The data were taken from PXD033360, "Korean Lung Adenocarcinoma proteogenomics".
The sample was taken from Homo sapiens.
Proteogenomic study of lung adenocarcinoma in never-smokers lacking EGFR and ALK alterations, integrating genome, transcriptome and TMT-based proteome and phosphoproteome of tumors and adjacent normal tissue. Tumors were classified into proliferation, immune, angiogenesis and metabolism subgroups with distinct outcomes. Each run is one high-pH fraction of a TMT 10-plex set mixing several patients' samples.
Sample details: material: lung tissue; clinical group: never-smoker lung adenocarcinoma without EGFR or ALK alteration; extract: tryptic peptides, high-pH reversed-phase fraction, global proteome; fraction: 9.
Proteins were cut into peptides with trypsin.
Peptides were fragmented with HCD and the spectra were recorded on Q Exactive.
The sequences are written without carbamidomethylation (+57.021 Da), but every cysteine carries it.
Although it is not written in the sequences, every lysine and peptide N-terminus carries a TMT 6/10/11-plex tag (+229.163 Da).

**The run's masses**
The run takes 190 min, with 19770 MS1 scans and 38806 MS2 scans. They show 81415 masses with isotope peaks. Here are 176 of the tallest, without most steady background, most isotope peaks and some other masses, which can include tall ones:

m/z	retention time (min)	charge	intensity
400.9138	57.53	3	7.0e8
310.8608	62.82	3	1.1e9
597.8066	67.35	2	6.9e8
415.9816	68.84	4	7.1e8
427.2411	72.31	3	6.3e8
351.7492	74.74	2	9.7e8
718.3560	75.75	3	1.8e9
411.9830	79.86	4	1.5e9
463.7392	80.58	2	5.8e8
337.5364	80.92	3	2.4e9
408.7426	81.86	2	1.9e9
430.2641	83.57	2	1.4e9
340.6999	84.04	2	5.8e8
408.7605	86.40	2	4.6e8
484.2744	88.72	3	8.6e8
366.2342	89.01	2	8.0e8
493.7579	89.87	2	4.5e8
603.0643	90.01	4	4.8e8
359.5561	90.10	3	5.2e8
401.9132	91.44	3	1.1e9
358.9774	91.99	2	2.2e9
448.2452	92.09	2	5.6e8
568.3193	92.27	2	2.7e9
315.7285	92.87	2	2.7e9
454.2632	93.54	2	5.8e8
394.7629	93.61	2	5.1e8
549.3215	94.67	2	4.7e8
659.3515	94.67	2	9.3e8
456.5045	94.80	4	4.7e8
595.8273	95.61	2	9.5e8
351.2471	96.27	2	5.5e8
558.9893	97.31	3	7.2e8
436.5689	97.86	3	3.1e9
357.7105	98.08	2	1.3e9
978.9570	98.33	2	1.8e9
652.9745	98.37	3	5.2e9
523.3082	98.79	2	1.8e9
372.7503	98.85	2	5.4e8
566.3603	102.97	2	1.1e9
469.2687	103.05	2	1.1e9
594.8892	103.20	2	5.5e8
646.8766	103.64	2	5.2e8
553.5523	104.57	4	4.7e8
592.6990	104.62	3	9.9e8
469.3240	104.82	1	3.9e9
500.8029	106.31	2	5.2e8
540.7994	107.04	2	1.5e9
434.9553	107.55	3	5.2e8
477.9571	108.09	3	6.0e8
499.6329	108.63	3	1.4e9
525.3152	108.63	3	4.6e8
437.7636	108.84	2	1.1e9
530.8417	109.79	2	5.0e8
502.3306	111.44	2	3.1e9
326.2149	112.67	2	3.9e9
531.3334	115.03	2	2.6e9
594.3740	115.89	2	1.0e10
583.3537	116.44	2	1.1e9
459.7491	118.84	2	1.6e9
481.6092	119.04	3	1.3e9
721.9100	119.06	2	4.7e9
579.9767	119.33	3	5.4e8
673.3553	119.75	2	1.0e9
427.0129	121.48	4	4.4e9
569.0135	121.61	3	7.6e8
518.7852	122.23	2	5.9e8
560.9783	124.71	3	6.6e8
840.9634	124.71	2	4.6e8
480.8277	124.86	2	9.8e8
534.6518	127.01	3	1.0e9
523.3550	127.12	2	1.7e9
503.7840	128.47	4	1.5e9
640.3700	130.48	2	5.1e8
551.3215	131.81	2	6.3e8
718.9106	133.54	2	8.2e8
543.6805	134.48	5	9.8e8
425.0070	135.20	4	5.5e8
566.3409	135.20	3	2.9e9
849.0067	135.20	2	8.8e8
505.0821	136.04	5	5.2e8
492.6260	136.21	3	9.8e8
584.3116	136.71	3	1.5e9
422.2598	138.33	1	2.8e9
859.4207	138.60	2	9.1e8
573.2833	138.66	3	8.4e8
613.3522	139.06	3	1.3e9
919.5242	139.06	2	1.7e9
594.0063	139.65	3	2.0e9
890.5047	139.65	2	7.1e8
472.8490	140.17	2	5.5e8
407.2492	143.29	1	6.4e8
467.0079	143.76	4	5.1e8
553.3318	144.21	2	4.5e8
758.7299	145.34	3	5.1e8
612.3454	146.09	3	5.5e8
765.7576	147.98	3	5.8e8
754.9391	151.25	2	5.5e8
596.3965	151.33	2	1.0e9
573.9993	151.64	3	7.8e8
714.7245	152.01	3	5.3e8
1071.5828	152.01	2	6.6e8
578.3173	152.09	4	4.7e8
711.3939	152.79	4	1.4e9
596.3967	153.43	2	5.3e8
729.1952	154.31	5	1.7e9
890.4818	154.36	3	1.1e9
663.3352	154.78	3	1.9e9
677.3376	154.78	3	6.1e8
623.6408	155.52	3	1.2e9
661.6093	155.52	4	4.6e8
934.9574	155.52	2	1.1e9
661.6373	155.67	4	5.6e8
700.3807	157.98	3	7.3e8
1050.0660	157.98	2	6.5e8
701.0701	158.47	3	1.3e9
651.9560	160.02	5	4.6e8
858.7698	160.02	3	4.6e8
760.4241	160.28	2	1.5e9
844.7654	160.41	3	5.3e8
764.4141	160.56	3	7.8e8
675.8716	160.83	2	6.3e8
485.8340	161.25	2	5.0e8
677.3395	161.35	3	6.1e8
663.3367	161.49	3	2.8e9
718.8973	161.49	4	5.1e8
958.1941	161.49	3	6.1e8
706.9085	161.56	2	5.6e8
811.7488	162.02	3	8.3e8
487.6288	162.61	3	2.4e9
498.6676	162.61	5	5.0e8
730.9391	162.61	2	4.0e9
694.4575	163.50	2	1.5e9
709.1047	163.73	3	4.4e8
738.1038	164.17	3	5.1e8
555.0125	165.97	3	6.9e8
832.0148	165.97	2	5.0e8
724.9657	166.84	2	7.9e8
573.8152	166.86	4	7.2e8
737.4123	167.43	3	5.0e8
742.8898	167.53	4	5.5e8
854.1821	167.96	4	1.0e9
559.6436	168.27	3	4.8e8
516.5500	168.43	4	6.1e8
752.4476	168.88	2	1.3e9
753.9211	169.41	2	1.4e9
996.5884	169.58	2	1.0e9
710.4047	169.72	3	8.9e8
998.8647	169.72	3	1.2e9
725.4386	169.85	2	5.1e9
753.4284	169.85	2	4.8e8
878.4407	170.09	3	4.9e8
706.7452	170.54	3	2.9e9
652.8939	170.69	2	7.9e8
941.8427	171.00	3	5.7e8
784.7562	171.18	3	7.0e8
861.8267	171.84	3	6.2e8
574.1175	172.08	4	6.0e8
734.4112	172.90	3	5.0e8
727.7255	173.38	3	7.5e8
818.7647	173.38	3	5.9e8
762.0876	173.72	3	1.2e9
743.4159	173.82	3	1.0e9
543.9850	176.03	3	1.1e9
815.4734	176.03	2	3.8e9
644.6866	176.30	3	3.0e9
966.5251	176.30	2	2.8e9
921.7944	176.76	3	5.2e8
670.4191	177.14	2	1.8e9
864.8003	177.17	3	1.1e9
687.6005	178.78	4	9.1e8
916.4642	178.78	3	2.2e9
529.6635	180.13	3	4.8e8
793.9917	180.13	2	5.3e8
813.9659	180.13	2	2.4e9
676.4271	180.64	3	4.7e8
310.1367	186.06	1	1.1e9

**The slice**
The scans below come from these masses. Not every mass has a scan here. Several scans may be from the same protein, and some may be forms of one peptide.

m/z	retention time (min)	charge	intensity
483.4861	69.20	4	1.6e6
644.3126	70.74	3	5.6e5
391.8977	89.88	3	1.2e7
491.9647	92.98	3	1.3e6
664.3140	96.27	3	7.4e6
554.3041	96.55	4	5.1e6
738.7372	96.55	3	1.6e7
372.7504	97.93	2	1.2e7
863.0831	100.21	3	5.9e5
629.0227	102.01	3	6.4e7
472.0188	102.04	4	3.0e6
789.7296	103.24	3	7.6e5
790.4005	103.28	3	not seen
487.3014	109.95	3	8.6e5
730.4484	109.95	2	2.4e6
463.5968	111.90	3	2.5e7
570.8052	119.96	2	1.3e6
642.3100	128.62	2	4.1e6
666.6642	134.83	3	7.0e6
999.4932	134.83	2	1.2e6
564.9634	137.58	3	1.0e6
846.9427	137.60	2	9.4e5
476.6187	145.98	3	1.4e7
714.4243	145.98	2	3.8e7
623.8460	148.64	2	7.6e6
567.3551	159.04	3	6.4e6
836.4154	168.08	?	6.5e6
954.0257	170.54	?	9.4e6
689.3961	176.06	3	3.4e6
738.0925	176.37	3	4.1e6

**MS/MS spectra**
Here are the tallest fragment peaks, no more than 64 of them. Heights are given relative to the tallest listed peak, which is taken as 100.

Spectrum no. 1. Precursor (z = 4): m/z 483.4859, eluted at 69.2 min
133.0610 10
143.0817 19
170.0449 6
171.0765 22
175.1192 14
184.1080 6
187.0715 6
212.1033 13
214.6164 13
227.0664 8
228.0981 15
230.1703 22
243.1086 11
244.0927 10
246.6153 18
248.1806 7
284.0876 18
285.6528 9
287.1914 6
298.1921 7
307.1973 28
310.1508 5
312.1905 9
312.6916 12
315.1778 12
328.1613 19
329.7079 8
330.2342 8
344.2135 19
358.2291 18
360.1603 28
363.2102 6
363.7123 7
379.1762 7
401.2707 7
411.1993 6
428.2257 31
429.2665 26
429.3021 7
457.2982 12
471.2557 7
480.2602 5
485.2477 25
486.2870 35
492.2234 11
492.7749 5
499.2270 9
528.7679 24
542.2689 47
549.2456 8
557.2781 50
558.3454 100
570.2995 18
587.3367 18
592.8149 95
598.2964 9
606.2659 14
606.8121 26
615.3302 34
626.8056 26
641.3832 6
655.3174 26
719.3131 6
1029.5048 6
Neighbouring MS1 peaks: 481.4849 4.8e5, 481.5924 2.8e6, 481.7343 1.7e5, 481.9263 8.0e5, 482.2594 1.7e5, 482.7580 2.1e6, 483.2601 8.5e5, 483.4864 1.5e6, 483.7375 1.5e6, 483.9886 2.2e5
Peptide call: GAAGEP(+15.99)GRDGVP(+15.99)GGP(+15.99)GM(+15.99)R (leaning, 70%) / something else (doubtful, 30%)
Protein: Collagen alpha-1(III) chain (COL3A1, P02461), if the peptide is right
Marked peaks: 175.1192 [y1], 214.6164 [y4-CH4SO²⁺], 228.0981 [int P(+15.99)GG], 230.1703 [intact tag], 246.6153 [y4²⁺], 287.1914 [b1], 315.1778 [y3-CH4SO], 328.1613 [y7-CH4SO²⁺], 330.2342 [a2], 358.2291 [b2], 360.1603 [y7²⁺], 379.1762 [y3], 401.2707 [a3], 428.2257 [y4-CH4SO], 429.2665 [b3], 471.2557 [b8²⁺], 485.2477 [y5-CH4SO], 486.2870 [b4], 492.2234 [y4], 499.2270 [int P(+15.99)GRDG], 528.7679 [b9²⁺], 542.2689 [y6-CH4SO], 549.2456 [y5], 557.2781 [b10²⁺], 587.3367 [a5], 598.2964 [b11-NH3²⁺], 606.2659 [y6], 606.8121 [b11²⁺], 615.3302 [b5], 655.3174 [y7-CH4SO], 719.3131 [y7]

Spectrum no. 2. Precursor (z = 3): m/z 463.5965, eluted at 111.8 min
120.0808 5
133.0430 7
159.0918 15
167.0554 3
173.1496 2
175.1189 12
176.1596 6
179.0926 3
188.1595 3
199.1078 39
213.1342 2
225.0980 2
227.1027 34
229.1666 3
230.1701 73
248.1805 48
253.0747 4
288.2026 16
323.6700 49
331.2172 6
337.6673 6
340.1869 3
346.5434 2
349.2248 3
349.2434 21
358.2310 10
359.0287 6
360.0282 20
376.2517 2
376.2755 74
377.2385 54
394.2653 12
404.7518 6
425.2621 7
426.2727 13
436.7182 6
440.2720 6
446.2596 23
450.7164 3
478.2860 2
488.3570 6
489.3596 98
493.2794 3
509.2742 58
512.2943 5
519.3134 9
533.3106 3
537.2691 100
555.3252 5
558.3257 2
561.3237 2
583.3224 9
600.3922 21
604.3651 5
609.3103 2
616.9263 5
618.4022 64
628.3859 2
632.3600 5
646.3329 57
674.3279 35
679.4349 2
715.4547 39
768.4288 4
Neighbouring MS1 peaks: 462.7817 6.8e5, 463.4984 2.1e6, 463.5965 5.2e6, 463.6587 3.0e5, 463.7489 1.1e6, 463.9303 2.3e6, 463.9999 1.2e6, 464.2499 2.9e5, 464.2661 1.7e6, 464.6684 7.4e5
Peptide call: FCHPELK (confident, 99%)
Protein: Collagen alpha-1(III) chain (COL3A1, P02461)
Marked peaks: 120.0808 [imm F], 133.0430 [imm C(cam)], 199.1078 [int PE-CO], 227.1027 [int PE], 230.1701 [intact tag], 337.6673 [b3²⁺], 340.1869 [int PEL], 349.2248 [y4-H2O²⁺], 349.2434 [a1], 358.2310 [y4²⁺], 376.2755 [y1], 377.2385 [b1], 450.7164 [b5²⁺], 489.3596 [y2], 509.2742 [a2], 537.2691 [b2], 600.3922 [y3-H2O], 618.4022 [y3], 646.3329 [a3], 674.3279 [b3], 715.4547 [y4]

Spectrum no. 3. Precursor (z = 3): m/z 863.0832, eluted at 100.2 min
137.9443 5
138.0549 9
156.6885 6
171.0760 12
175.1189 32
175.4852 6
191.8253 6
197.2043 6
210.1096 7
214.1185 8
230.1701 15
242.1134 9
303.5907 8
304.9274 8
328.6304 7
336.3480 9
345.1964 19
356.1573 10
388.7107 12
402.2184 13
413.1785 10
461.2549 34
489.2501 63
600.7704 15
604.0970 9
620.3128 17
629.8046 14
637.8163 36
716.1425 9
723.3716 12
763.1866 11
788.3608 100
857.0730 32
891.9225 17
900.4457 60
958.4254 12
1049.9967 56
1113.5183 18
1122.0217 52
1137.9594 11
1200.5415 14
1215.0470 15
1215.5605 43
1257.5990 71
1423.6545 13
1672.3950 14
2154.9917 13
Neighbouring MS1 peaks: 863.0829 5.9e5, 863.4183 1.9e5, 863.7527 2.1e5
Peptide call: DGSP(+15.99)GEP(+15.99)GANGLP(+15.99)GAAGERGAP(+15.99)GFR (tentative, 40%) / something else (tentative, 60%)
Protein: Collagen alpha-1(III) chain (COL3A1, P02461), if the peptide is right
Marked peaks: 171.0760 [int P(+15.99)G], 175.1189 [y1], 230.1701 [intact tag], 242.1134 [int P(+15.99)GA], 345.1964 [b1], 356.1573 [int P(+15.99)GAN], 388.7107 [y7²⁺], 402.2184 [b2], 413.1785 [int P(+15.99)GANG], 461.2549 [a3], 489.2501 [b3], 620.3128 [y6], 637.8163 [y13²⁺], 788.3608 [b6], 857.0730 [parent-H2O³⁺], 891.9225 [y19-NH3²⁺], 900.4457 [y19²⁺], 958.4254 [b8], 1049.9967 [y22²⁺], 1113.5183 [y24-NH3²⁺], 1122.0217 [y24²⁺], 1200.5415 [b11], 1257.5990 [y13-NH3]

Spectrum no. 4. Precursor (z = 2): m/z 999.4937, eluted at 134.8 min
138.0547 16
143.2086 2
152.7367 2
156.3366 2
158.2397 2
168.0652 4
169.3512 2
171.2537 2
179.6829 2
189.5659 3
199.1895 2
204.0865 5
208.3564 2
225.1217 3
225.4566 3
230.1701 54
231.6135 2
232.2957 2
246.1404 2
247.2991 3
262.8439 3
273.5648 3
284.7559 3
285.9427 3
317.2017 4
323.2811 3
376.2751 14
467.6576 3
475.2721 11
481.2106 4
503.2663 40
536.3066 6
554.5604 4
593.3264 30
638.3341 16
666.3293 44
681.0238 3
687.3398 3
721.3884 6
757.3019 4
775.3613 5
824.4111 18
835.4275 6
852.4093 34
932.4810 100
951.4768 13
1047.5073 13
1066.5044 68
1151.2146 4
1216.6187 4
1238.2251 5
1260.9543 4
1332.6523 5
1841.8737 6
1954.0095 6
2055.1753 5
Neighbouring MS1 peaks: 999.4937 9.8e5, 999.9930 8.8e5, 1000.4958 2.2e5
Peptide call: SGEYWVDPNQGCK (confident, 99%)
Protein: Collagen alpha-1(III) chain (COL3A1, P02461)
Marked peaks: 230.1701 [intact tag], 317.2017 [b1], 376.2751 [y1], 475.2721 [a3], 503.2663 [b3], 536.3066 [y2], 593.3264 [y3], 638.3341 [a4], 666.3293 [b4], 721.3884 [y4], 824.4111 [a5], 835.4275 [y5], 852.4093 [b5], 932.4810 [y6], 951.4768 [b6], 1047.5073 [y7], 1066.5044 [b7], 1332.6523 [y9]

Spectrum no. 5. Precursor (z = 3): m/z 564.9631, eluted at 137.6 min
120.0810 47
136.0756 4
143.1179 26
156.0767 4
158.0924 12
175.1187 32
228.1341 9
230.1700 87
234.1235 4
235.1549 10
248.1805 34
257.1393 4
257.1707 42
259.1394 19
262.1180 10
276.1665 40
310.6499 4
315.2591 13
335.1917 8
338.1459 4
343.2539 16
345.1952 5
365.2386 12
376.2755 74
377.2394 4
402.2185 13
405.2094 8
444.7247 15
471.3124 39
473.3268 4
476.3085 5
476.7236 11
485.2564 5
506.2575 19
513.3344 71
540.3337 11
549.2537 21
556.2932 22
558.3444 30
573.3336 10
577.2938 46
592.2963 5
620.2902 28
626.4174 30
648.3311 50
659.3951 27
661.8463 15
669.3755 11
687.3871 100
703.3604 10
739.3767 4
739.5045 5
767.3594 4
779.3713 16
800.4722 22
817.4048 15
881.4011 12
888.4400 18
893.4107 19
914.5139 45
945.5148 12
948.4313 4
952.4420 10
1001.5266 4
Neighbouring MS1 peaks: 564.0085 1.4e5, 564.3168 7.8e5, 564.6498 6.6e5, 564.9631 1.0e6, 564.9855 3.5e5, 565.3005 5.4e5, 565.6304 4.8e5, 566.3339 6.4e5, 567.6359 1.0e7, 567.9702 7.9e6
Peptide call: LQSEINMAATETR (confident, 99%)
Protein: Periplakin (PPL, O60437)
Marked peaks: 158.0924 [y1-NH3], 175.1187 [y1], 228.1341 [int IN], 230.1700 [intact tag], 259.1394 [y2-NH3], 276.1665 [y2], 315.2591 [a1], 343.2539 [b1], 405.2094 [y3], 471.3124 [b2], 506.2575 [y4], 540.3337 [b3-H2O], 558.3444 [b3], 577.2938 [y5], 648.3311 [y6], 659.3951 [a4], 669.3755 [b4-H2O], 687.3871 [b4], 779.3713 [y7], 800.4722 [b5], 893.4107 [y8], 914.5139 [b6]
Probably co-isolated: DGM(+15.99)AFNALIHK (3+), giving 376.2755 [y1], 402.2185 [b2], 513.3344 [y2], 549.2537 [b3], 620.2902 [b4], 626.4174 [y3], 739.5045 [y4], 767.3594 [b5], 881.4011 [b6], 952.4420 [b7]

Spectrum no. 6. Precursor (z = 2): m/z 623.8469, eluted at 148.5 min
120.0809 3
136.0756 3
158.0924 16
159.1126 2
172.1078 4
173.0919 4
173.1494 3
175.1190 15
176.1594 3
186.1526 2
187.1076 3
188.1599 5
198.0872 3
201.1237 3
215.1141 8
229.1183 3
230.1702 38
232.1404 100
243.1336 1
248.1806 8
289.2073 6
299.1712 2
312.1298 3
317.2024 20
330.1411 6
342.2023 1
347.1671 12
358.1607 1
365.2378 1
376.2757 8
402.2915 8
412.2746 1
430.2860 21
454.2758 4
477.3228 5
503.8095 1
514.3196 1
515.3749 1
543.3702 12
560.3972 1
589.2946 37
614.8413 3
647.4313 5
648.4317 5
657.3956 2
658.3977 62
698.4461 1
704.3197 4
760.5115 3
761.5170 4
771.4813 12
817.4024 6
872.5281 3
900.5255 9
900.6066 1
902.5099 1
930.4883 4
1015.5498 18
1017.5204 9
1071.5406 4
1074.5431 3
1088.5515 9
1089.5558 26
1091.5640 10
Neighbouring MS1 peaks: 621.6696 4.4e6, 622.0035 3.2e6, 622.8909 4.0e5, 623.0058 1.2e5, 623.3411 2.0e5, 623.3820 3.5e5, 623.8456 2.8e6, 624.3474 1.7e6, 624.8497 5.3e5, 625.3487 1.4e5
Peptide call: SLLDLEN(+0.98)GR (confident, 99%)
Protein: Periplakin (PPL, O60437)
Marked peaks: 158.0924 [y1-NH3], 175.1190 [y1], 201.1237 [int LD-CO], 215.1141 [y2-NH3], 229.1183 [int LD], 230.1702 [intact tag], 232.1404 [y2], 243.1336 [int LE], 289.2073 [a1], 317.2024 [b1], 330.1411 [y3-NH3], 342.2023 [int LLD], 347.1671 [y3], 358.1607 [int DLE], 402.2915 [a2], 412.2746 [b2-H2O], 430.2860 [b2], 515.3749 [a3], 543.3702 [b3], 589.2946 [y5], 614.8413 [parent-H2O²⁺], 658.3977 [b4], 704.3197 [y6], 771.4813 [b5], 817.4024 [y7], 872.5281 [a6], 900.5255 [b6], 930.4883 [y8], 1015.5498 [b7]

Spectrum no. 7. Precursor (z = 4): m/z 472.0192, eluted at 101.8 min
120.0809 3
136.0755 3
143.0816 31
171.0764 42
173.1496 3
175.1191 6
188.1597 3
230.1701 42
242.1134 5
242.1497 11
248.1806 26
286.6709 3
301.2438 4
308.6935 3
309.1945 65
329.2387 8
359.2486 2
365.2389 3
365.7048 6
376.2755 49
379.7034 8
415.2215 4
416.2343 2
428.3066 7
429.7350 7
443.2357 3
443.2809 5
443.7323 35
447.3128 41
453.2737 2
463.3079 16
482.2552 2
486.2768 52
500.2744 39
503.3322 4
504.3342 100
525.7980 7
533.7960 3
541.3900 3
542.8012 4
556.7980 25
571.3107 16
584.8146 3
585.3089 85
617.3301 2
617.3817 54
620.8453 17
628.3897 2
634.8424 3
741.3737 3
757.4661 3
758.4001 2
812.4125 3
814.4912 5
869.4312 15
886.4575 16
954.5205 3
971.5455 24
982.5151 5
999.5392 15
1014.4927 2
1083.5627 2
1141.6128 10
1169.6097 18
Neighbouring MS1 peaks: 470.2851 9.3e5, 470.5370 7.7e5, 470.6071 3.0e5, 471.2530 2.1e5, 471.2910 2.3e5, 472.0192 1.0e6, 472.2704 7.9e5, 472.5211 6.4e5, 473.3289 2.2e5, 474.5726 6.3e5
Peptide call: GERGEAGIP(+15.99)GVP(+15.99)GAK (fairly confident, 90%)
Protein: Collagen alpha-1(III) chain (COL3A1, P02461)
Marked peaks: 143.0816 [int P(+15.99)G-CO], 171.0764 [int P(+15.99)G], 230.1701 [intact tag], 242.1134 [int P(+15.99)GA], 242.1497 [int AGI], 286.6709 [b3²⁺], 309.1945 [y4²⁺], 359.2486 [y1-NH3], 376.2755 [y1], 379.7034 [b5²⁺], 415.2215 [b6²⁺], 416.2343 [b2], 443.7323 [b7²⁺], 447.3128 [y2], 500.2744 [b8²⁺], 504.3342 [y3], 556.7980 [b9²⁺], 585.3089 [b10²⁺], 617.3817 [y4], 634.8424 [b11²⁺], 741.3737 [b5-NH3], 758.4001 [b5], 812.4125 [b6-NH3], 869.4312 [b7-NH3], 886.4575 [b7], 971.5455 [a8], 982.5151 [b8-NH3], 999.5392 [b8], 1141.6128 [a10], 1169.6097 [b10]

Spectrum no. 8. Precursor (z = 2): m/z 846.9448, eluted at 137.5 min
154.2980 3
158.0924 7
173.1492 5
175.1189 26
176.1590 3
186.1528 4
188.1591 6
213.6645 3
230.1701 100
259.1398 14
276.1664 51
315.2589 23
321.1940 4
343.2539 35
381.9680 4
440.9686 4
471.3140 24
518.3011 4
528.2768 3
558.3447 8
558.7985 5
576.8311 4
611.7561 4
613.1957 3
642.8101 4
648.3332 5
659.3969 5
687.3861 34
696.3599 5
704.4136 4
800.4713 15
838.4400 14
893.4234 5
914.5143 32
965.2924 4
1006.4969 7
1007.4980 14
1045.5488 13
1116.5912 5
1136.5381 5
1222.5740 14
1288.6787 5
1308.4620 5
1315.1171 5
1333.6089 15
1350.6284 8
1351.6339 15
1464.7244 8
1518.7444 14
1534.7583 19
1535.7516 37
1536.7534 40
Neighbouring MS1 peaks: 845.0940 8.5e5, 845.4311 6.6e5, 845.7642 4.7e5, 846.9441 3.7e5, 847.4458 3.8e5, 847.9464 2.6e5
Same neutral mass as scan 5, in a different charge state and at about the same time. The peaks in common include scan 5's b2, b3, b4, b5, b6, y1, y2 and y6.
Peptide call: LQSEINMAATETR (confident, 99%)
Protein: Periplakin (PPL, O60437)
Marked peaks: 158.0924 [y1-NH3], 175.1189 [y1], 230.1701 [intact tag], 259.1398 [y2-NH3], 276.1664 [y2], 315.2589 [a1], 343.2539 [b1], 471.3140 [b2], 558.3447 [b3], 648.3332 [y6], 659.3969 [a4], 687.3861 [b4], 800.4713 [b5], 914.5143 [b6], 1006.4969 [y9], 1045.5488 [b7], 1116.5912 [b8], 1222.5740 [y11], 1288.6787 [b10], 1333.6089 [y12-NH3], 1350.6284 [y12]

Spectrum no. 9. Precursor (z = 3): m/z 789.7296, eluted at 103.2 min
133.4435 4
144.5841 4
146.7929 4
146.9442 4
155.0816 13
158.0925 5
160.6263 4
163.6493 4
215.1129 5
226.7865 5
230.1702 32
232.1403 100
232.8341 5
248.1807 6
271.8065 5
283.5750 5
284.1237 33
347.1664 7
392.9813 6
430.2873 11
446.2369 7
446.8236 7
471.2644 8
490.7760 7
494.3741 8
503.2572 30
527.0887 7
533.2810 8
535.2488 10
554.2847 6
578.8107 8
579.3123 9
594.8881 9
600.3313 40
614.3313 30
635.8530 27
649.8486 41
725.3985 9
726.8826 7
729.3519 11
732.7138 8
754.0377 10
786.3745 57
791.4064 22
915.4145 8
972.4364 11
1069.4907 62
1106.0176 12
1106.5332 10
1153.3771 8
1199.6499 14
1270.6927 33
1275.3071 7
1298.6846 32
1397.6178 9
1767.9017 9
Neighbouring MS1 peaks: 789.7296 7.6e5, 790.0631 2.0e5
Peptide call: SLPREESAGAAPGEGPEGVDGR (confident, 99%)
Protein: 1-phosphatidylinositol 4,5-bisphosphate phosphodiesterase beta-2 (PLCB2, Q00722)
Marked peaks: 155.0816 [int PG], 158.0925 [y1-NH3], 215.1129 [y2-NH3], 230.1702 [intact tag], 232.1403 [y2], 284.1237 [int PGE], 347.1664 [y3], 430.2873 [b2], 446.2369 [y4], 471.2644 [b6²⁺], 503.2572 [y5], 535.2488 [y11²⁺], 578.8107 [b9²⁺], 579.3123 [b9²⁺ iso1], 614.3313 [b10²⁺], 649.8486 [b11²⁺], 726.8826 [b13²⁺], 729.3519 [y7], 786.3745 [y8], 791.4064 [b14²⁺], 915.4145 [y9], 972.4364 [y10], 1069.4907 [y11], 1270.6927 [a11], 1298.6846 [b11]

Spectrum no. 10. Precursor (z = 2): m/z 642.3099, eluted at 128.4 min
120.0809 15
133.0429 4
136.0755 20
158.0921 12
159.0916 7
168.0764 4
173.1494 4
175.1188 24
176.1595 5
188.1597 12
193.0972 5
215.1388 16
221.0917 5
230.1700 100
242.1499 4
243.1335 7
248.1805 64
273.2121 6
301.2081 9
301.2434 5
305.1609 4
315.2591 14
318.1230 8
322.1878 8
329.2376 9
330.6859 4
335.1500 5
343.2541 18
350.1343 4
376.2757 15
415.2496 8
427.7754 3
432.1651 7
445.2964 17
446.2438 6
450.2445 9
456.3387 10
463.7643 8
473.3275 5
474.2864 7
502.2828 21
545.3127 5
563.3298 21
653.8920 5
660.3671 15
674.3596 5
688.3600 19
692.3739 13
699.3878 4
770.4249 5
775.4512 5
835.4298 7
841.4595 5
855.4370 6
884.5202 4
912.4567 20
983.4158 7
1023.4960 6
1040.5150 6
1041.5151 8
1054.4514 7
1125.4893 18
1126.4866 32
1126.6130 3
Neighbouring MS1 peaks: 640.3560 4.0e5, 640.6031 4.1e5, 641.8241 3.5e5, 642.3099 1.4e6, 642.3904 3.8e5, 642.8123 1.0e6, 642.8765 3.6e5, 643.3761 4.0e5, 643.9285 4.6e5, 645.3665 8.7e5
Peptide call: ANSWFNCR (confident, 99%)
Protein: Interstitial collagenase (MMP1, P03956)
Marked peaks: 120.0809 [imm F], 133.0429 [imm C(cam)], 158.0921 [y1-NH3], 159.0916 [imm W], 175.1188 [y1], 230.1700 [intact tag], 273.2121 [a1], 301.2081 [b1], 318.1230 [y2-NH3], 335.1500 [y2], 415.2496 [b2], 432.1651 [y3-NH3], 474.2864 [a3], 502.2828 [b3], 660.3671 [a4], 688.3600 [b4], 835.4298 [b5], 983.4158 [y7]

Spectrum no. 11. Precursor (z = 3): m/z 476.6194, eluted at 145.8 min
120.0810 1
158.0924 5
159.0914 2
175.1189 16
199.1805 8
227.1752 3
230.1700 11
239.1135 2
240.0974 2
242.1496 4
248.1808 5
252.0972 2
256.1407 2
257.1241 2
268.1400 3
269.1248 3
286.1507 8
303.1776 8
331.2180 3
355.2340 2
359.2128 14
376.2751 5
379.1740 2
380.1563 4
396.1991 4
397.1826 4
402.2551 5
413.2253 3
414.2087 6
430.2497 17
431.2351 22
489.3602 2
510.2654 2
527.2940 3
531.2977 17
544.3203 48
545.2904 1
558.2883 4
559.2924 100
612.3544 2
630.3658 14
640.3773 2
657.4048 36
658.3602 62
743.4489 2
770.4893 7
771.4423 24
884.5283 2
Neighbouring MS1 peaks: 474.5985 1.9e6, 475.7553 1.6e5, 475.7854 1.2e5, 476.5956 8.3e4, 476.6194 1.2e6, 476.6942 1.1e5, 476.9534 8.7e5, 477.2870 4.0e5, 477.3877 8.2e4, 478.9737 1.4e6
Peptide call: EAEVLLLQQR (confident, 99%)
Protein: Periplakin (PPL, O60437)
Marked peaks: 158.0924 [y1-NH3], 175.1189 [y1], 199.1805 [int LL-CO], 227.1752 [int LL], 230.1700 [intact tag], 242.1496 [int LQ], 257.1241 [int QQ], 286.1507 [y2-NH3], 303.1776 [y2], 331.2180 [a1], 355.2340 [int LLQ], 359.2128 [b1], 402.2551 [a2], 413.2253 [y3-H2O], 414.2087 [y3-NH3], 430.2497 [b2], 431.2351 [y3], 527.2940 [y4-NH3], 531.2977 [a3], 544.3203 [y4], 559.2924 [b3], 630.3658 [a4], 640.3773 [y5-NH3], 657.4048 [y5], 658.3602 [b4], 743.4489 [a5], 770.4893 [y6], 771.4423 [b5], 884.5283 [b6]

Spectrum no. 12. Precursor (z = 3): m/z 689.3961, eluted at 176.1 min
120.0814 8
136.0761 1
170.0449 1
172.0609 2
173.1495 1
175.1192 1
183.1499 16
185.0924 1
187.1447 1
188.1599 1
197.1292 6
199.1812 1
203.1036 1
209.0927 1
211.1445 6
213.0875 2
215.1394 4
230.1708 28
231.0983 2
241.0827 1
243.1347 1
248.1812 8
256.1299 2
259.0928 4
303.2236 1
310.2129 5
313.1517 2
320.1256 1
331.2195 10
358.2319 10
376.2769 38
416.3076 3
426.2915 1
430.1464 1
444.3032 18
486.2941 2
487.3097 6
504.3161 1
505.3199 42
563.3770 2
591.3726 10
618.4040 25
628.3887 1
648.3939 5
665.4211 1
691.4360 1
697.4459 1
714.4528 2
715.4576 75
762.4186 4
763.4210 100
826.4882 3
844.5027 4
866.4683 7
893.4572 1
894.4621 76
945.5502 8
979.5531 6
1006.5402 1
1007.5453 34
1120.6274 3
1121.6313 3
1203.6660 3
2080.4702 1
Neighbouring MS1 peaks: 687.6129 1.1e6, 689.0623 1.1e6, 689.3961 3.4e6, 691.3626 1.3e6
Peptide call: TIFGDMLLTEPLEK picked at isotope +1 (confident, 99%)
Protein: 1-phosphatidylinositol 4,5-bisphosphate phosphodiesterase beta-2 (PLCB2, Q00722)
Marked peaks: 120.0814 [imm F], 183.1499 [int PL-CO], 187.1447 [int LT-CO], 197.1292 [int LT-H2O], 203.1036 [int TE-CO], 211.1445 [int PL], 213.0875 [int TE-H2O], 215.1394 [int LT], 230.1708 [intact tag], 231.0983 [int TE], 243.1347 [int LE], 303.2236 [a1], 320.1256 [int FGD], 331.2195 [b1], 358.2319 [y4²⁺], 376.2769 [y1], 416.3076 [a2], 426.2915 [b2-H2O], 444.3032 [b2], 487.3097 [y2-H2O], 505.3199 [y2], 563.3770 [a3], 591.3726 [b3], 618.4040 [y3], 648.3939 [b4], 697.4459 [y4-H2O], 715.4576 [y4], 763.4210 [b5], 826.4882 [y5-H2O], 844.5027 [y5], 866.4683 [a6], 894.4621 [b6], 945.5502 [y6], 979.5531 [a7], 1007.5453 [b7], 1120.6274 [b8], 1121.6313 [b8 iso1], 1203.6660 [b9-H2O]

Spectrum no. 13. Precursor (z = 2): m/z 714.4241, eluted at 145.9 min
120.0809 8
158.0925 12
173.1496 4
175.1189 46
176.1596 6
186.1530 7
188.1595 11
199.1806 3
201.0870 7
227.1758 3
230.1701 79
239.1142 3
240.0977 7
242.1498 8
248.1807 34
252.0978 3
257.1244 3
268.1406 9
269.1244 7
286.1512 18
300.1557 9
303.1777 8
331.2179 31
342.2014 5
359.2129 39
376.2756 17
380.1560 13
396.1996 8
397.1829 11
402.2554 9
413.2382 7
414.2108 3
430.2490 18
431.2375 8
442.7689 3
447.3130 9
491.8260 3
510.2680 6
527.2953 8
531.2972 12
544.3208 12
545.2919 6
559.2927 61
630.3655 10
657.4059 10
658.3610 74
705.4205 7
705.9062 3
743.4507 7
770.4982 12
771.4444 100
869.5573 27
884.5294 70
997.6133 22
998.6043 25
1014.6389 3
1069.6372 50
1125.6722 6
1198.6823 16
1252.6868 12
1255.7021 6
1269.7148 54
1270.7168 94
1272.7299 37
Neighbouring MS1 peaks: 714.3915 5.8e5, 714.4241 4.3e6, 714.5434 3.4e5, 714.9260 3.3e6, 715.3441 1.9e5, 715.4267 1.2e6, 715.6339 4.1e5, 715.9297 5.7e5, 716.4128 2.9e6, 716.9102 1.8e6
Same neutral mass as scan 11, at another charge and at about the same time. The peaks in common include that scan's b4, b5, b6, y1, y2, y3, y4 and y5.
Peptide call: EAEVLLLQQR (confident, 99%)
Protein: Periplakin (PPL, O60437)
Marked peaks: 158.0925 [y1-NH3], 175.1189 [y1], 199.1806 [int LL-CO], 201.0870 [int AE], 227.1758 [int LL], 230.1701 [intact tag], 242.1498 [int LQ], 257.1244 [int QQ], 286.1512 [y2-NH3], 300.1557 [int AEV], 303.1777 [y2], 331.2179 [a1], 342.2014 [int EVL], 359.2129 [b1], 402.2554 [a2], 413.2382 [int AEVL], 414.2108 [y3-NH3], 430.2490 [b2], 431.2375 [y3], 527.2953 [y4-NH3], 531.2972 [a3], 544.3208 [y4], 559.2927 [b3], 630.3655 [a4], 657.4059 [y5], 658.3610 [b4], 705.4205 [parent-H2O²⁺], 705.9062 [parent-NH3²⁺], 743.4507 [a5], 771.4444 [b5], 869.5573 [y7], 884.5294 [b6], 997.6133 [b7], 998.6043 [y8], 1069.6372 [y9], 1125.6722 [b8]

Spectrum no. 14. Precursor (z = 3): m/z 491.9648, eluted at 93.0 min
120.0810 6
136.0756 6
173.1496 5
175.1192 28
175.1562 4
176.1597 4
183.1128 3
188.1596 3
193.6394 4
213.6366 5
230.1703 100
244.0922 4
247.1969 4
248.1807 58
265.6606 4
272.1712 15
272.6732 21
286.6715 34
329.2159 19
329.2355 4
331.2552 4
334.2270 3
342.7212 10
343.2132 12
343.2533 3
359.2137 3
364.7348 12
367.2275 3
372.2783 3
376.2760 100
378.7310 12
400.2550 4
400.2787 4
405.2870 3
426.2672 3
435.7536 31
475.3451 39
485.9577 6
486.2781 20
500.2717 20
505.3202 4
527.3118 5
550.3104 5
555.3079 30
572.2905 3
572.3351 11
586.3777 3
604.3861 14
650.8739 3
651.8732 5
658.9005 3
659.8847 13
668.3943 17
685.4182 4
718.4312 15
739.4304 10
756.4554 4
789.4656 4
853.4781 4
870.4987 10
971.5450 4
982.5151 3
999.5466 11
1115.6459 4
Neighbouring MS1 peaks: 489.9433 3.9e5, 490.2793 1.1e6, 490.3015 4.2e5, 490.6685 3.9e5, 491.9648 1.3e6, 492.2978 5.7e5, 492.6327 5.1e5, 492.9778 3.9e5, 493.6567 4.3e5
Peptide call: RQLENEVK (fairly confident, 95%)
Protein: Periplakin (PPL, O60437)
Marked peaks: 193.6394 [b1²⁺], 230.1703 [intact tag], 376.2760 [y1], 378.7310 [b4²⁺], 435.7536 [b5²⁺], 475.3451 [y2], 485.9577 [parent-H2O³⁺], 500.2717 [b6²⁺], 586.3777 [y3-H2O], 604.3861 [y3], 718.4312 [y4], 739.4304 [b4-NH3], 756.4554 [b4], 853.4781 [b5-NH3], 870.4987 [b5], 971.5450 [a6], 982.5151 [b6-NH3], 999.5466 [b6]

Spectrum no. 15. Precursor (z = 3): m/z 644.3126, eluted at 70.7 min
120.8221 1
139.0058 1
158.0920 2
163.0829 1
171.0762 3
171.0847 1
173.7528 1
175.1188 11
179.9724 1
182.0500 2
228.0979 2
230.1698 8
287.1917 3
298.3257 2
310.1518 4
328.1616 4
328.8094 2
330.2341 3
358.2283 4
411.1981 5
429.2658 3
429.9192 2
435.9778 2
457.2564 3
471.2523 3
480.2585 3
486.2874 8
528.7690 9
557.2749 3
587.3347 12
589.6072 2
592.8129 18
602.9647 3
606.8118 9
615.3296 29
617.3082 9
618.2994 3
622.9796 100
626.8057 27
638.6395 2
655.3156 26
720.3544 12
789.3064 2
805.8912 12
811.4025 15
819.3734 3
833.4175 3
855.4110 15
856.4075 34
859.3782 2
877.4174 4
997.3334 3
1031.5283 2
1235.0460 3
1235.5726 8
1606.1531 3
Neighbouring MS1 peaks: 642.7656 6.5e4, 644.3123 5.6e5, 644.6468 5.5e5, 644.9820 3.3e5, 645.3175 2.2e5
Peptide call: GAAGEP(+15.99)GRDGVP(+15.99)GGP(+15.99)GM(+15.99)R (leaning, 70%) / something else (doubtful, 30%)
Protein: Collagen alpha-1(III) chain (COL3A1, P02461), if the peptide is right
Marked peaks: 158.0920 [y1-NH3], 175.1188 [y1], 228.0979 [int P(+15.99)GG], 230.1698 [intact tag], 287.1917 [b1], 330.2341 [a2], 358.2283 [b2], 429.2658 [b3], 471.2523 [b8²⁺], 486.2874 [b4], 528.7690 [b9²⁺], 557.2749 [b10²⁺], 587.3347 [a5], 606.8118 [b11²⁺], 615.3296 [b5], 622.9796 [parent-CH4SO³⁺], 638.6395 [parent-NH3³⁺], 655.3156 [y7-CH4SO], 720.3544 [b14²⁺], 811.4025 [y9-CH4SO]

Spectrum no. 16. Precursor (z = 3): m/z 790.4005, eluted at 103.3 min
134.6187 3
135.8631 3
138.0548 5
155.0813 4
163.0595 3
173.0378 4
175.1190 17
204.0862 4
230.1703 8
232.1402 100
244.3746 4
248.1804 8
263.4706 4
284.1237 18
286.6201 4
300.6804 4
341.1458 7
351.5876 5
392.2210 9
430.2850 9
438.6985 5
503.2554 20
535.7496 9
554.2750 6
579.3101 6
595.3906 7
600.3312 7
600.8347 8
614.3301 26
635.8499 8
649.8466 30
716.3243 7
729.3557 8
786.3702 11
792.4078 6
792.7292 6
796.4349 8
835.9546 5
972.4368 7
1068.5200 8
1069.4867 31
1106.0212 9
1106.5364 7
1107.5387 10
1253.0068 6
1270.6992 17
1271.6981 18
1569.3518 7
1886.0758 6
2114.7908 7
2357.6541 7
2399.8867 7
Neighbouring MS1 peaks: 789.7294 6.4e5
Peptide call: SLPREESAGAAPGEGPEGVDGR picked at isotope +2 (fairly confident, 90%)
Protein: 1-phosphatidylinositol 4,5-bisphosphate phosphodiesterase beta-2 (PLCB2, Q00722)
Marked peaks: 155.0813 [int PG], 175.1190 [y1], 230.1703 [intact tag], 232.1402 [y2], 284.1237 [int PGE], 341.1458 [int PGEG], 430.2850 [b2], 503.2554 [y5], 614.3301 [b10²⁺], 649.8466 [b11²⁺], 729.3557 [y7], 786.3702 [y8], 972.4368 [y10], 1068.5200 [b20²⁺], 1069.4867 [y11]

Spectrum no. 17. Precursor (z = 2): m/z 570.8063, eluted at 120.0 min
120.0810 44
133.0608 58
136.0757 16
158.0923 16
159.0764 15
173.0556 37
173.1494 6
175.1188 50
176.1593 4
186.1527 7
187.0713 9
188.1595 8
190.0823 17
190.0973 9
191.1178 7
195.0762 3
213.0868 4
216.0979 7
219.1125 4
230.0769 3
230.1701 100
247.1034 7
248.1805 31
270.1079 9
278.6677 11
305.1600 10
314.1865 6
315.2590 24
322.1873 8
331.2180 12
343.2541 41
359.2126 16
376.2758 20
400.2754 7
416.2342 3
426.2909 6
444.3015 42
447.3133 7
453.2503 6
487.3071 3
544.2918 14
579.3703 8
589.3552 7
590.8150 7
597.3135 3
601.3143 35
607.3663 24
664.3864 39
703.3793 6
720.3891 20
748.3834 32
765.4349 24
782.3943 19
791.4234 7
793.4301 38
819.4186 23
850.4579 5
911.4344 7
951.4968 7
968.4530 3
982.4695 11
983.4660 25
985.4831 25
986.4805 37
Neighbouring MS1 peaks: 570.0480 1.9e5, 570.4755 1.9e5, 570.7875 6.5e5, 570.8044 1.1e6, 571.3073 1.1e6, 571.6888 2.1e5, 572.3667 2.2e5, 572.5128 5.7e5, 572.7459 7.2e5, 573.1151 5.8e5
Peptide call: EGQGFAFR (confident, 99%)
Protein: Thyroid transcription factor 1-associated protein 26 (CCDC59, Q9P031)
Marked peaks: 120.0810 [imm F], 158.0923 [y1-NH3], 175.1188 [y1], 230.1701 [intact tag], 305.1600 [y2-NH3], 322.1873 [y2], 331.2180 [a1], 359.2126 [b1], 416.2342 [b2], 544.2918 [b3], 597.3135 [y5], 601.3143 [b4], 720.3891 [a5], 748.3834 [b5], 782.3943 [y7], 791.4234 [a6], 819.4186 [b6]

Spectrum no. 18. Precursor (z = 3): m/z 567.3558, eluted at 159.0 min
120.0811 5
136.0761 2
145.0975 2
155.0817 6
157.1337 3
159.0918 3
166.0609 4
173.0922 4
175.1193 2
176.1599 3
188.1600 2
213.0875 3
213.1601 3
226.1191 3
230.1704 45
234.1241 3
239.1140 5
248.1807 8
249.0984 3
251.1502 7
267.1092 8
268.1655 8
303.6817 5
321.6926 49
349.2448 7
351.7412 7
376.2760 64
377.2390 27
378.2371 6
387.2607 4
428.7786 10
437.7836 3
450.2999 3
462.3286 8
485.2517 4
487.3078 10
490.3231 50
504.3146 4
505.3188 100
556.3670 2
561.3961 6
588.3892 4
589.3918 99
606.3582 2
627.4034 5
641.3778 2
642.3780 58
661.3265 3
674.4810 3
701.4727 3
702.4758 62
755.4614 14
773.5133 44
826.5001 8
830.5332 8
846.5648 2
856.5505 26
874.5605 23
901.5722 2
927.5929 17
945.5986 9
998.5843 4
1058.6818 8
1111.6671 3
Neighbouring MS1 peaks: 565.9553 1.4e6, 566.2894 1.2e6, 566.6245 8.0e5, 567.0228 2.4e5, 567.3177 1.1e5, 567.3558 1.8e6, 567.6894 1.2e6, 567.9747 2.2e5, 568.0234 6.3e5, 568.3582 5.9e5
Peptide call: FIVLATALHEK (confident, 99%)
Protein: Rho guanine nucleotide exchange factor 10 (ARHGEF10, O15013)
Marked peaks: 120.0811 [imm F], 145.0975 [int AT-CO], 155.0817 [int AT-H2O], 173.0922 [int AT], 213.1601 [int IV], 230.1704 [intact tag], 239.1140 [int HE-CO], 249.0984 [int HE-H2O], 251.1502 [int LH], 267.1092 [int HE], 321.6926 [y3²⁺], 349.2448 [a1], 376.2760 [y1], 377.2390 [b1], 378.2371 [y4²⁺], 462.3286 [a2], 487.3078 [y2-H2O], 490.3231 [b2], 505.3188 [y2], 561.3961 [a3], 589.3918 [b3], 642.3780 [y3], 674.4810 [a4], 702.4758 [b4], 755.4614 [y4], 773.5133 [b5], 826.5001 [y5], 846.5648 [a6], 856.5505 [b6-H2O], 874.5605 [b6], 927.5929 [b7-H2O], 945.5986 [b7], 998.5843 [y7], 1058.6818 [b8], 1111.6671 [y8]

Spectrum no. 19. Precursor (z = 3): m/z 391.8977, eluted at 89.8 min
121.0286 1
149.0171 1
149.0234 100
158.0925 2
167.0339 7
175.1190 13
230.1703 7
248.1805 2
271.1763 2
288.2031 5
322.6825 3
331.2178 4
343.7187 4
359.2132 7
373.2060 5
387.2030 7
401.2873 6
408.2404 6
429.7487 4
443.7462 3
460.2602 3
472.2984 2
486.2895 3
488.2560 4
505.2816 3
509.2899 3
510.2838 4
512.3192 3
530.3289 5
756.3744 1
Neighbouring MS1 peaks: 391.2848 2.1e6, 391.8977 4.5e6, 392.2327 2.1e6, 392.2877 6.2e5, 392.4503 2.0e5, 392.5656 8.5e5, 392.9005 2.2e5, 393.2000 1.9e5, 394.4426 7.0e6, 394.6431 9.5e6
Peptide call: EERELLR (confident, 99%)
Protein: Luc7-like protein 3 (LUC7L3, O95232) (or a close relative)
Marked peaks: 158.0925 [y1-NH3], 175.1190 [y1], 230.1703 [intact tag], 271.1763 [y2-NH3], 288.2031 [y2], 322.6825 [b3²⁺], 331.2178 [a1], 343.7187 [y5²⁺], 359.2132 [b1], 387.2030 [b4²⁺], 401.2873 [y3], 408.2404 [y6²⁺], 443.7462 [b5²⁺], 460.2602 [a2], 488.2560 [b2], 512.3192 [y4-H2O], 530.3289 [y4], 756.3744 [b4-NH3]

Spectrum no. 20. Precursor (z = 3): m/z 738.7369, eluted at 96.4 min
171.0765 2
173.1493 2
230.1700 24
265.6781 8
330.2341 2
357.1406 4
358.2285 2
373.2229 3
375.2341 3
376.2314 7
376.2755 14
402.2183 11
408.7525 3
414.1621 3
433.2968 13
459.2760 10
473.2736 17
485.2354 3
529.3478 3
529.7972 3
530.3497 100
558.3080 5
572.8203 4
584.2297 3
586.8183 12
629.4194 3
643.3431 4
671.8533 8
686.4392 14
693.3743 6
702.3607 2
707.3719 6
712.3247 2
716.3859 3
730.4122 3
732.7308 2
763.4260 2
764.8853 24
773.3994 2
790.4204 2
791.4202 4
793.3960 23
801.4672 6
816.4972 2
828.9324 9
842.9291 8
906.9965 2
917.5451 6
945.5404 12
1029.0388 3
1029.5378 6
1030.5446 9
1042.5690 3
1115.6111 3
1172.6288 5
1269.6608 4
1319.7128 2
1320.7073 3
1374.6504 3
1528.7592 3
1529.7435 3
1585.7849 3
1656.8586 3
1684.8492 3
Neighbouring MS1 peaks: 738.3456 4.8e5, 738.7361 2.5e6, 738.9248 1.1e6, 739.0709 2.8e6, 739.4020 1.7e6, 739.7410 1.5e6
Peptide call: GDKGEP(+15.99)GGP(+15.99)GADGVPGK (fairly confident, 90%)
Protein: Collagen alpha-1(III) chain (COL3A1, P02461)
Marked peaks: 171.0765 [int P(+15.99)G], 230.1700 [intact tag], 265.6781 [y3²⁺], 357.1406 [int GEP(+15.99)G], 376.2755 [y1], 402.2183 [b2], 408.7525 [b4²⁺], 414.1621 [int P(+15.99)GADG], 433.2968 [y2], 473.2736 [b5²⁺], 529.7972 [b6²⁺], 530.3497 [y3], 558.3080 [b7²⁺], 586.8183 [b8²⁺], 629.4194 [y4], 643.3431 [b9²⁺], 671.8533 [b10²⁺], 686.4392 [y5], 707.3719 [b11²⁺], 732.7308 [parent-H2O³⁺], 764.8853 [b12²⁺], 793.3960 [b13²⁺], 801.4672 [y6], 816.4972 [b4], 842.9291 [b14²⁺], 906.9965 [y15²⁺], 917.5451 [a5], 945.5404 [b5], 1042.5690 [y9], 1115.6111 [b7], 1172.6288 [b8], 1269.6608 [y12], 1528.7592 [b12], 1585.7849 [b13], 1656.8586 [a14], 1684.8492 [b14]

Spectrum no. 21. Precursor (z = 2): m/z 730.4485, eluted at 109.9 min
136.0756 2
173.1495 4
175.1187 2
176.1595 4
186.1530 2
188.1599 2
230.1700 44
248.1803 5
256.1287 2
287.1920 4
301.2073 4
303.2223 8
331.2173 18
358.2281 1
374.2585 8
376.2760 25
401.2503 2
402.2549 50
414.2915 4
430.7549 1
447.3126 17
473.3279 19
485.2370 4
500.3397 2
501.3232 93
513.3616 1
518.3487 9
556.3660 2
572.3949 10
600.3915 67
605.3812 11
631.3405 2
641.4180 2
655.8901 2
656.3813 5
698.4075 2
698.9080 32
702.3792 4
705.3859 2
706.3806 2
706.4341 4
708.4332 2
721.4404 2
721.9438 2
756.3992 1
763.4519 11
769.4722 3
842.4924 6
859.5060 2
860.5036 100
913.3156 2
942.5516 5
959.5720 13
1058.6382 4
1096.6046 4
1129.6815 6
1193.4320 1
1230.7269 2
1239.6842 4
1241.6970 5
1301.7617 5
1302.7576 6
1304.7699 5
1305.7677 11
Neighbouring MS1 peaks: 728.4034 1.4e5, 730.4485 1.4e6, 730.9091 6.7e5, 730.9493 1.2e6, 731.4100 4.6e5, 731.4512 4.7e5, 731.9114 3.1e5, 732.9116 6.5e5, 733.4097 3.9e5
Peptide call: TAVVPGTSAAK (confident, 99%)
Protein: Armadillo repeat-containing X-linked protein 2 (ARMCX2, Q7L311)
Marked peaks: 230.1700 [intact tag], 256.1287 [int PGT], 303.2223 [a1], 331.2173 [b1], 374.2585 [a2], 376.2760 [y1], 402.2549 [b2], 430.7549 [y7²⁺], 447.3126 [y2], 473.3279 [a3], 485.2370 [int PGTSAA], 500.3397 [y3-H2O], 501.3232 [b3], 518.3487 [y3], 572.3949 [a4], 600.3915 [b4], 605.3812 [y4], 706.4341 [y5], 721.4404 [parent-H2O²⁺], 721.9438 [parent-H2O²⁺ iso1], 763.4519 [y6], 842.4924 [y7-H2O], 860.5036 [y7], 942.5516 [b8], 959.5720 [y8], 1058.6382 [y9], 1129.6815 [y10]

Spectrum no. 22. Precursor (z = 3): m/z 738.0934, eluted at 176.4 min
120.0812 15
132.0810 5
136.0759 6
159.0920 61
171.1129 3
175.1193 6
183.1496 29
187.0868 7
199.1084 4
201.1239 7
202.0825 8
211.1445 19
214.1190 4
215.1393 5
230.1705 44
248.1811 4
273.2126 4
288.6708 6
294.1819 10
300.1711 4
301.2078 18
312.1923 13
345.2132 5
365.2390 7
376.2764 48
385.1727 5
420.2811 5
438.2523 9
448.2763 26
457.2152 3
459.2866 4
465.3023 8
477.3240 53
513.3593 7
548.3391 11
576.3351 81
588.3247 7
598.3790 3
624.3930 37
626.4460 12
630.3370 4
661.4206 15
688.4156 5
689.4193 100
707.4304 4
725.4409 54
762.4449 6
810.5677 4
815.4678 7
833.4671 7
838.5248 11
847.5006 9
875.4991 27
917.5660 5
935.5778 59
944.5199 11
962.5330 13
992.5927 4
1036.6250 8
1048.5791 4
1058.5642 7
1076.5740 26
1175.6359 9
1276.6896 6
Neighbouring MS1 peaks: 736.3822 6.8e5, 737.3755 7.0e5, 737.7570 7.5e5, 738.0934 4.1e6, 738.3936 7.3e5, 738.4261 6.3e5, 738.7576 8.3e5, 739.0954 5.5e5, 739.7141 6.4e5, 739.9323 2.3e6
Peptide call: AFQLWSNVTPLTFTK picked at isotope +1 (confident, 99%)
Protein: Interstitial collagenase (MMP1, P03956)
Marked peaks: 120.0812 [imm F], 159.0920 [imm W], 171.1129 [int TP-CO], 183.1496 [int PL-CO], 199.1084 [int TP], 201.1239 [int VT], 202.0825 [int SN], 211.1445 [int PL], 214.1190 [int NV], 215.1393 [int LT], 230.1705 [intact tag], 273.2126 [a1], 294.1819 [int TPL-H2O], 300.1711 [int LW], 301.2078 [b1], 312.1923 [int TPL], 376.2764 [y1], 420.2811 [a2], 448.2763 [b2], 459.2866 [y6-H2O²⁺], 477.3240 [y2], 548.3391 [a3], 576.3351 [b3], 624.3930 [y3], 661.4206 [a4], 689.4193 [b4], 707.4304 [y4-H2O], 725.4409 [y4], 838.5248 [y5], 847.5006 [a5], 875.4991 [b5], 917.5660 [y6-H2O], 935.5778 [y6], 944.5199 [b6-H2O], 962.5330 [b6], 1036.6250 [y7], 1048.5791 [a7], 1058.5642 [b7-H2O], 1076.5740 [b7], 1175.6359 [b8], 1276.6896 [b9]

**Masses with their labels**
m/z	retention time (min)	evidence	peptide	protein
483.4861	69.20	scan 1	GAAGEP(+15.99)GRDGVP(+15.99)GGP(+15.99)GM(+15.99)R (uncertain)	COL3A1, if the peptide is right
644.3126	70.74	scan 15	GAAGEP(+15.99)GRDGVP(+15.99)GGP(+15.99)GM(+15.99)R (uncertain)	COL3A1, if the peptide is right
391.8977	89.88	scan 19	EERELLR	LUC7L3 (or a close relative)
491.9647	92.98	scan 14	RQLENEVK	PPL
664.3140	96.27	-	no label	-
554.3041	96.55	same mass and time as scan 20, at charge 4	GDKGEP(+15.99)GGP(+15.99)GADGVPGK	COL3A1
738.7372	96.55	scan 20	GDKGEP(+15.99)GGP(+15.99)GADGVPGK	COL3A1
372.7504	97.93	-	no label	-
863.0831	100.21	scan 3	DGSP(+15.99)GEP(+15.99)GANGLP(+15.99)GAAGERGAP(+15.99)GFR (only a guess)	COL3A1, if the peptide is right
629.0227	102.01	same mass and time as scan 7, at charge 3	GERGEAGIP(+15.99)GVP(+15.99)GAK	COL3A1
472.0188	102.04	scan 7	GERGEAGIP(+15.99)GVP(+15.99)GAK	COL3A1
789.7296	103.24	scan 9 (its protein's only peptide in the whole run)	SLPREESAGAAPGEGPEGVDGR	PLCB2 (rests on one peptide)
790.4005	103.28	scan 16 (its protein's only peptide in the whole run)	SLPREESAGAAPGEGPEGVDGR picked at isotope +2	PLCB2 (rests on one peptide)
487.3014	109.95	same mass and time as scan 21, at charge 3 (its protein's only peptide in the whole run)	TAVVPGTSAAK	ARMCX2 (rests on one peptide)
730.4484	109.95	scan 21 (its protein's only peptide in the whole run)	TAVVPGTSAAK	ARMCX2 (rests on one peptide)
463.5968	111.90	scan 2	FCHPELK	COL3A1
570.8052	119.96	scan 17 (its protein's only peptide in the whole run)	EGQGFAFR	CCDC59 (rests on one peptide)
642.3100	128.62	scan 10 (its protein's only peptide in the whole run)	ANSWFNCR	MMP1 (rests on one peptide)
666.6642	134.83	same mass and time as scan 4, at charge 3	SGEYWVDPNQGCK	COL3A1
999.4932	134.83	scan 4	SGEYWVDPNQGCK	COL3A1
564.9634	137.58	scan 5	LQSEINMAATETR	PPL
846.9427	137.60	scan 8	LQSEINMAATETR	PPL
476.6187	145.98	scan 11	EAEVLLLQQR	PPL
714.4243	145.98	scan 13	EAEVLLLQQR	PPL
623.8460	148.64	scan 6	SLLDLEN(+0.98)GR	PPL
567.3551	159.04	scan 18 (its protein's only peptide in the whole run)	FIVLATALHEK	ARHGEF10 (rests on one peptide)
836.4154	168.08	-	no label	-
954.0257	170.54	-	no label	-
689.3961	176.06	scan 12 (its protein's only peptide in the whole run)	TIFGDMLLTEPLEK picked at isotope +1	PLCB2 (rests on one peptide)
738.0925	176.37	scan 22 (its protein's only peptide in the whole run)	AFQLWSNVTPLTFTK picked at isotope +1	MMP1 (rests on one peptide)

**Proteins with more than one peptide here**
- Scans 2, 4, 7 and 20: 4 peptides of Collagen alpha-1(III) chain (COL3A1, P02461). These scans cover residues 447-461, 741-757 and 1267-1286 of its 1466 residues. Scans 1, 3 and 15 may belong here too.
- Scans 5, 6, 8, 11, 13 and 14: 4 peptides of Periplakin (PPL, O60437). These scans cover residues 810-818, 907-914, 1028-1037 and 1582-1594 of its 1756 residues.
- Scans 9, 12 and 16: 2 peptides of 1-phosphatidylinositol 4,5-bisphosphate phosphodiesterase beta-2 (PLCB2, Q00722). These scans cover residues 426-439 and 958-979 of its 1185 residues.
- Scans 10 and 22: 2 peptides of Interstitial collagenase (MMP1, P03956). These scans cover residues 137-151 and 460-467 of its 469 residues.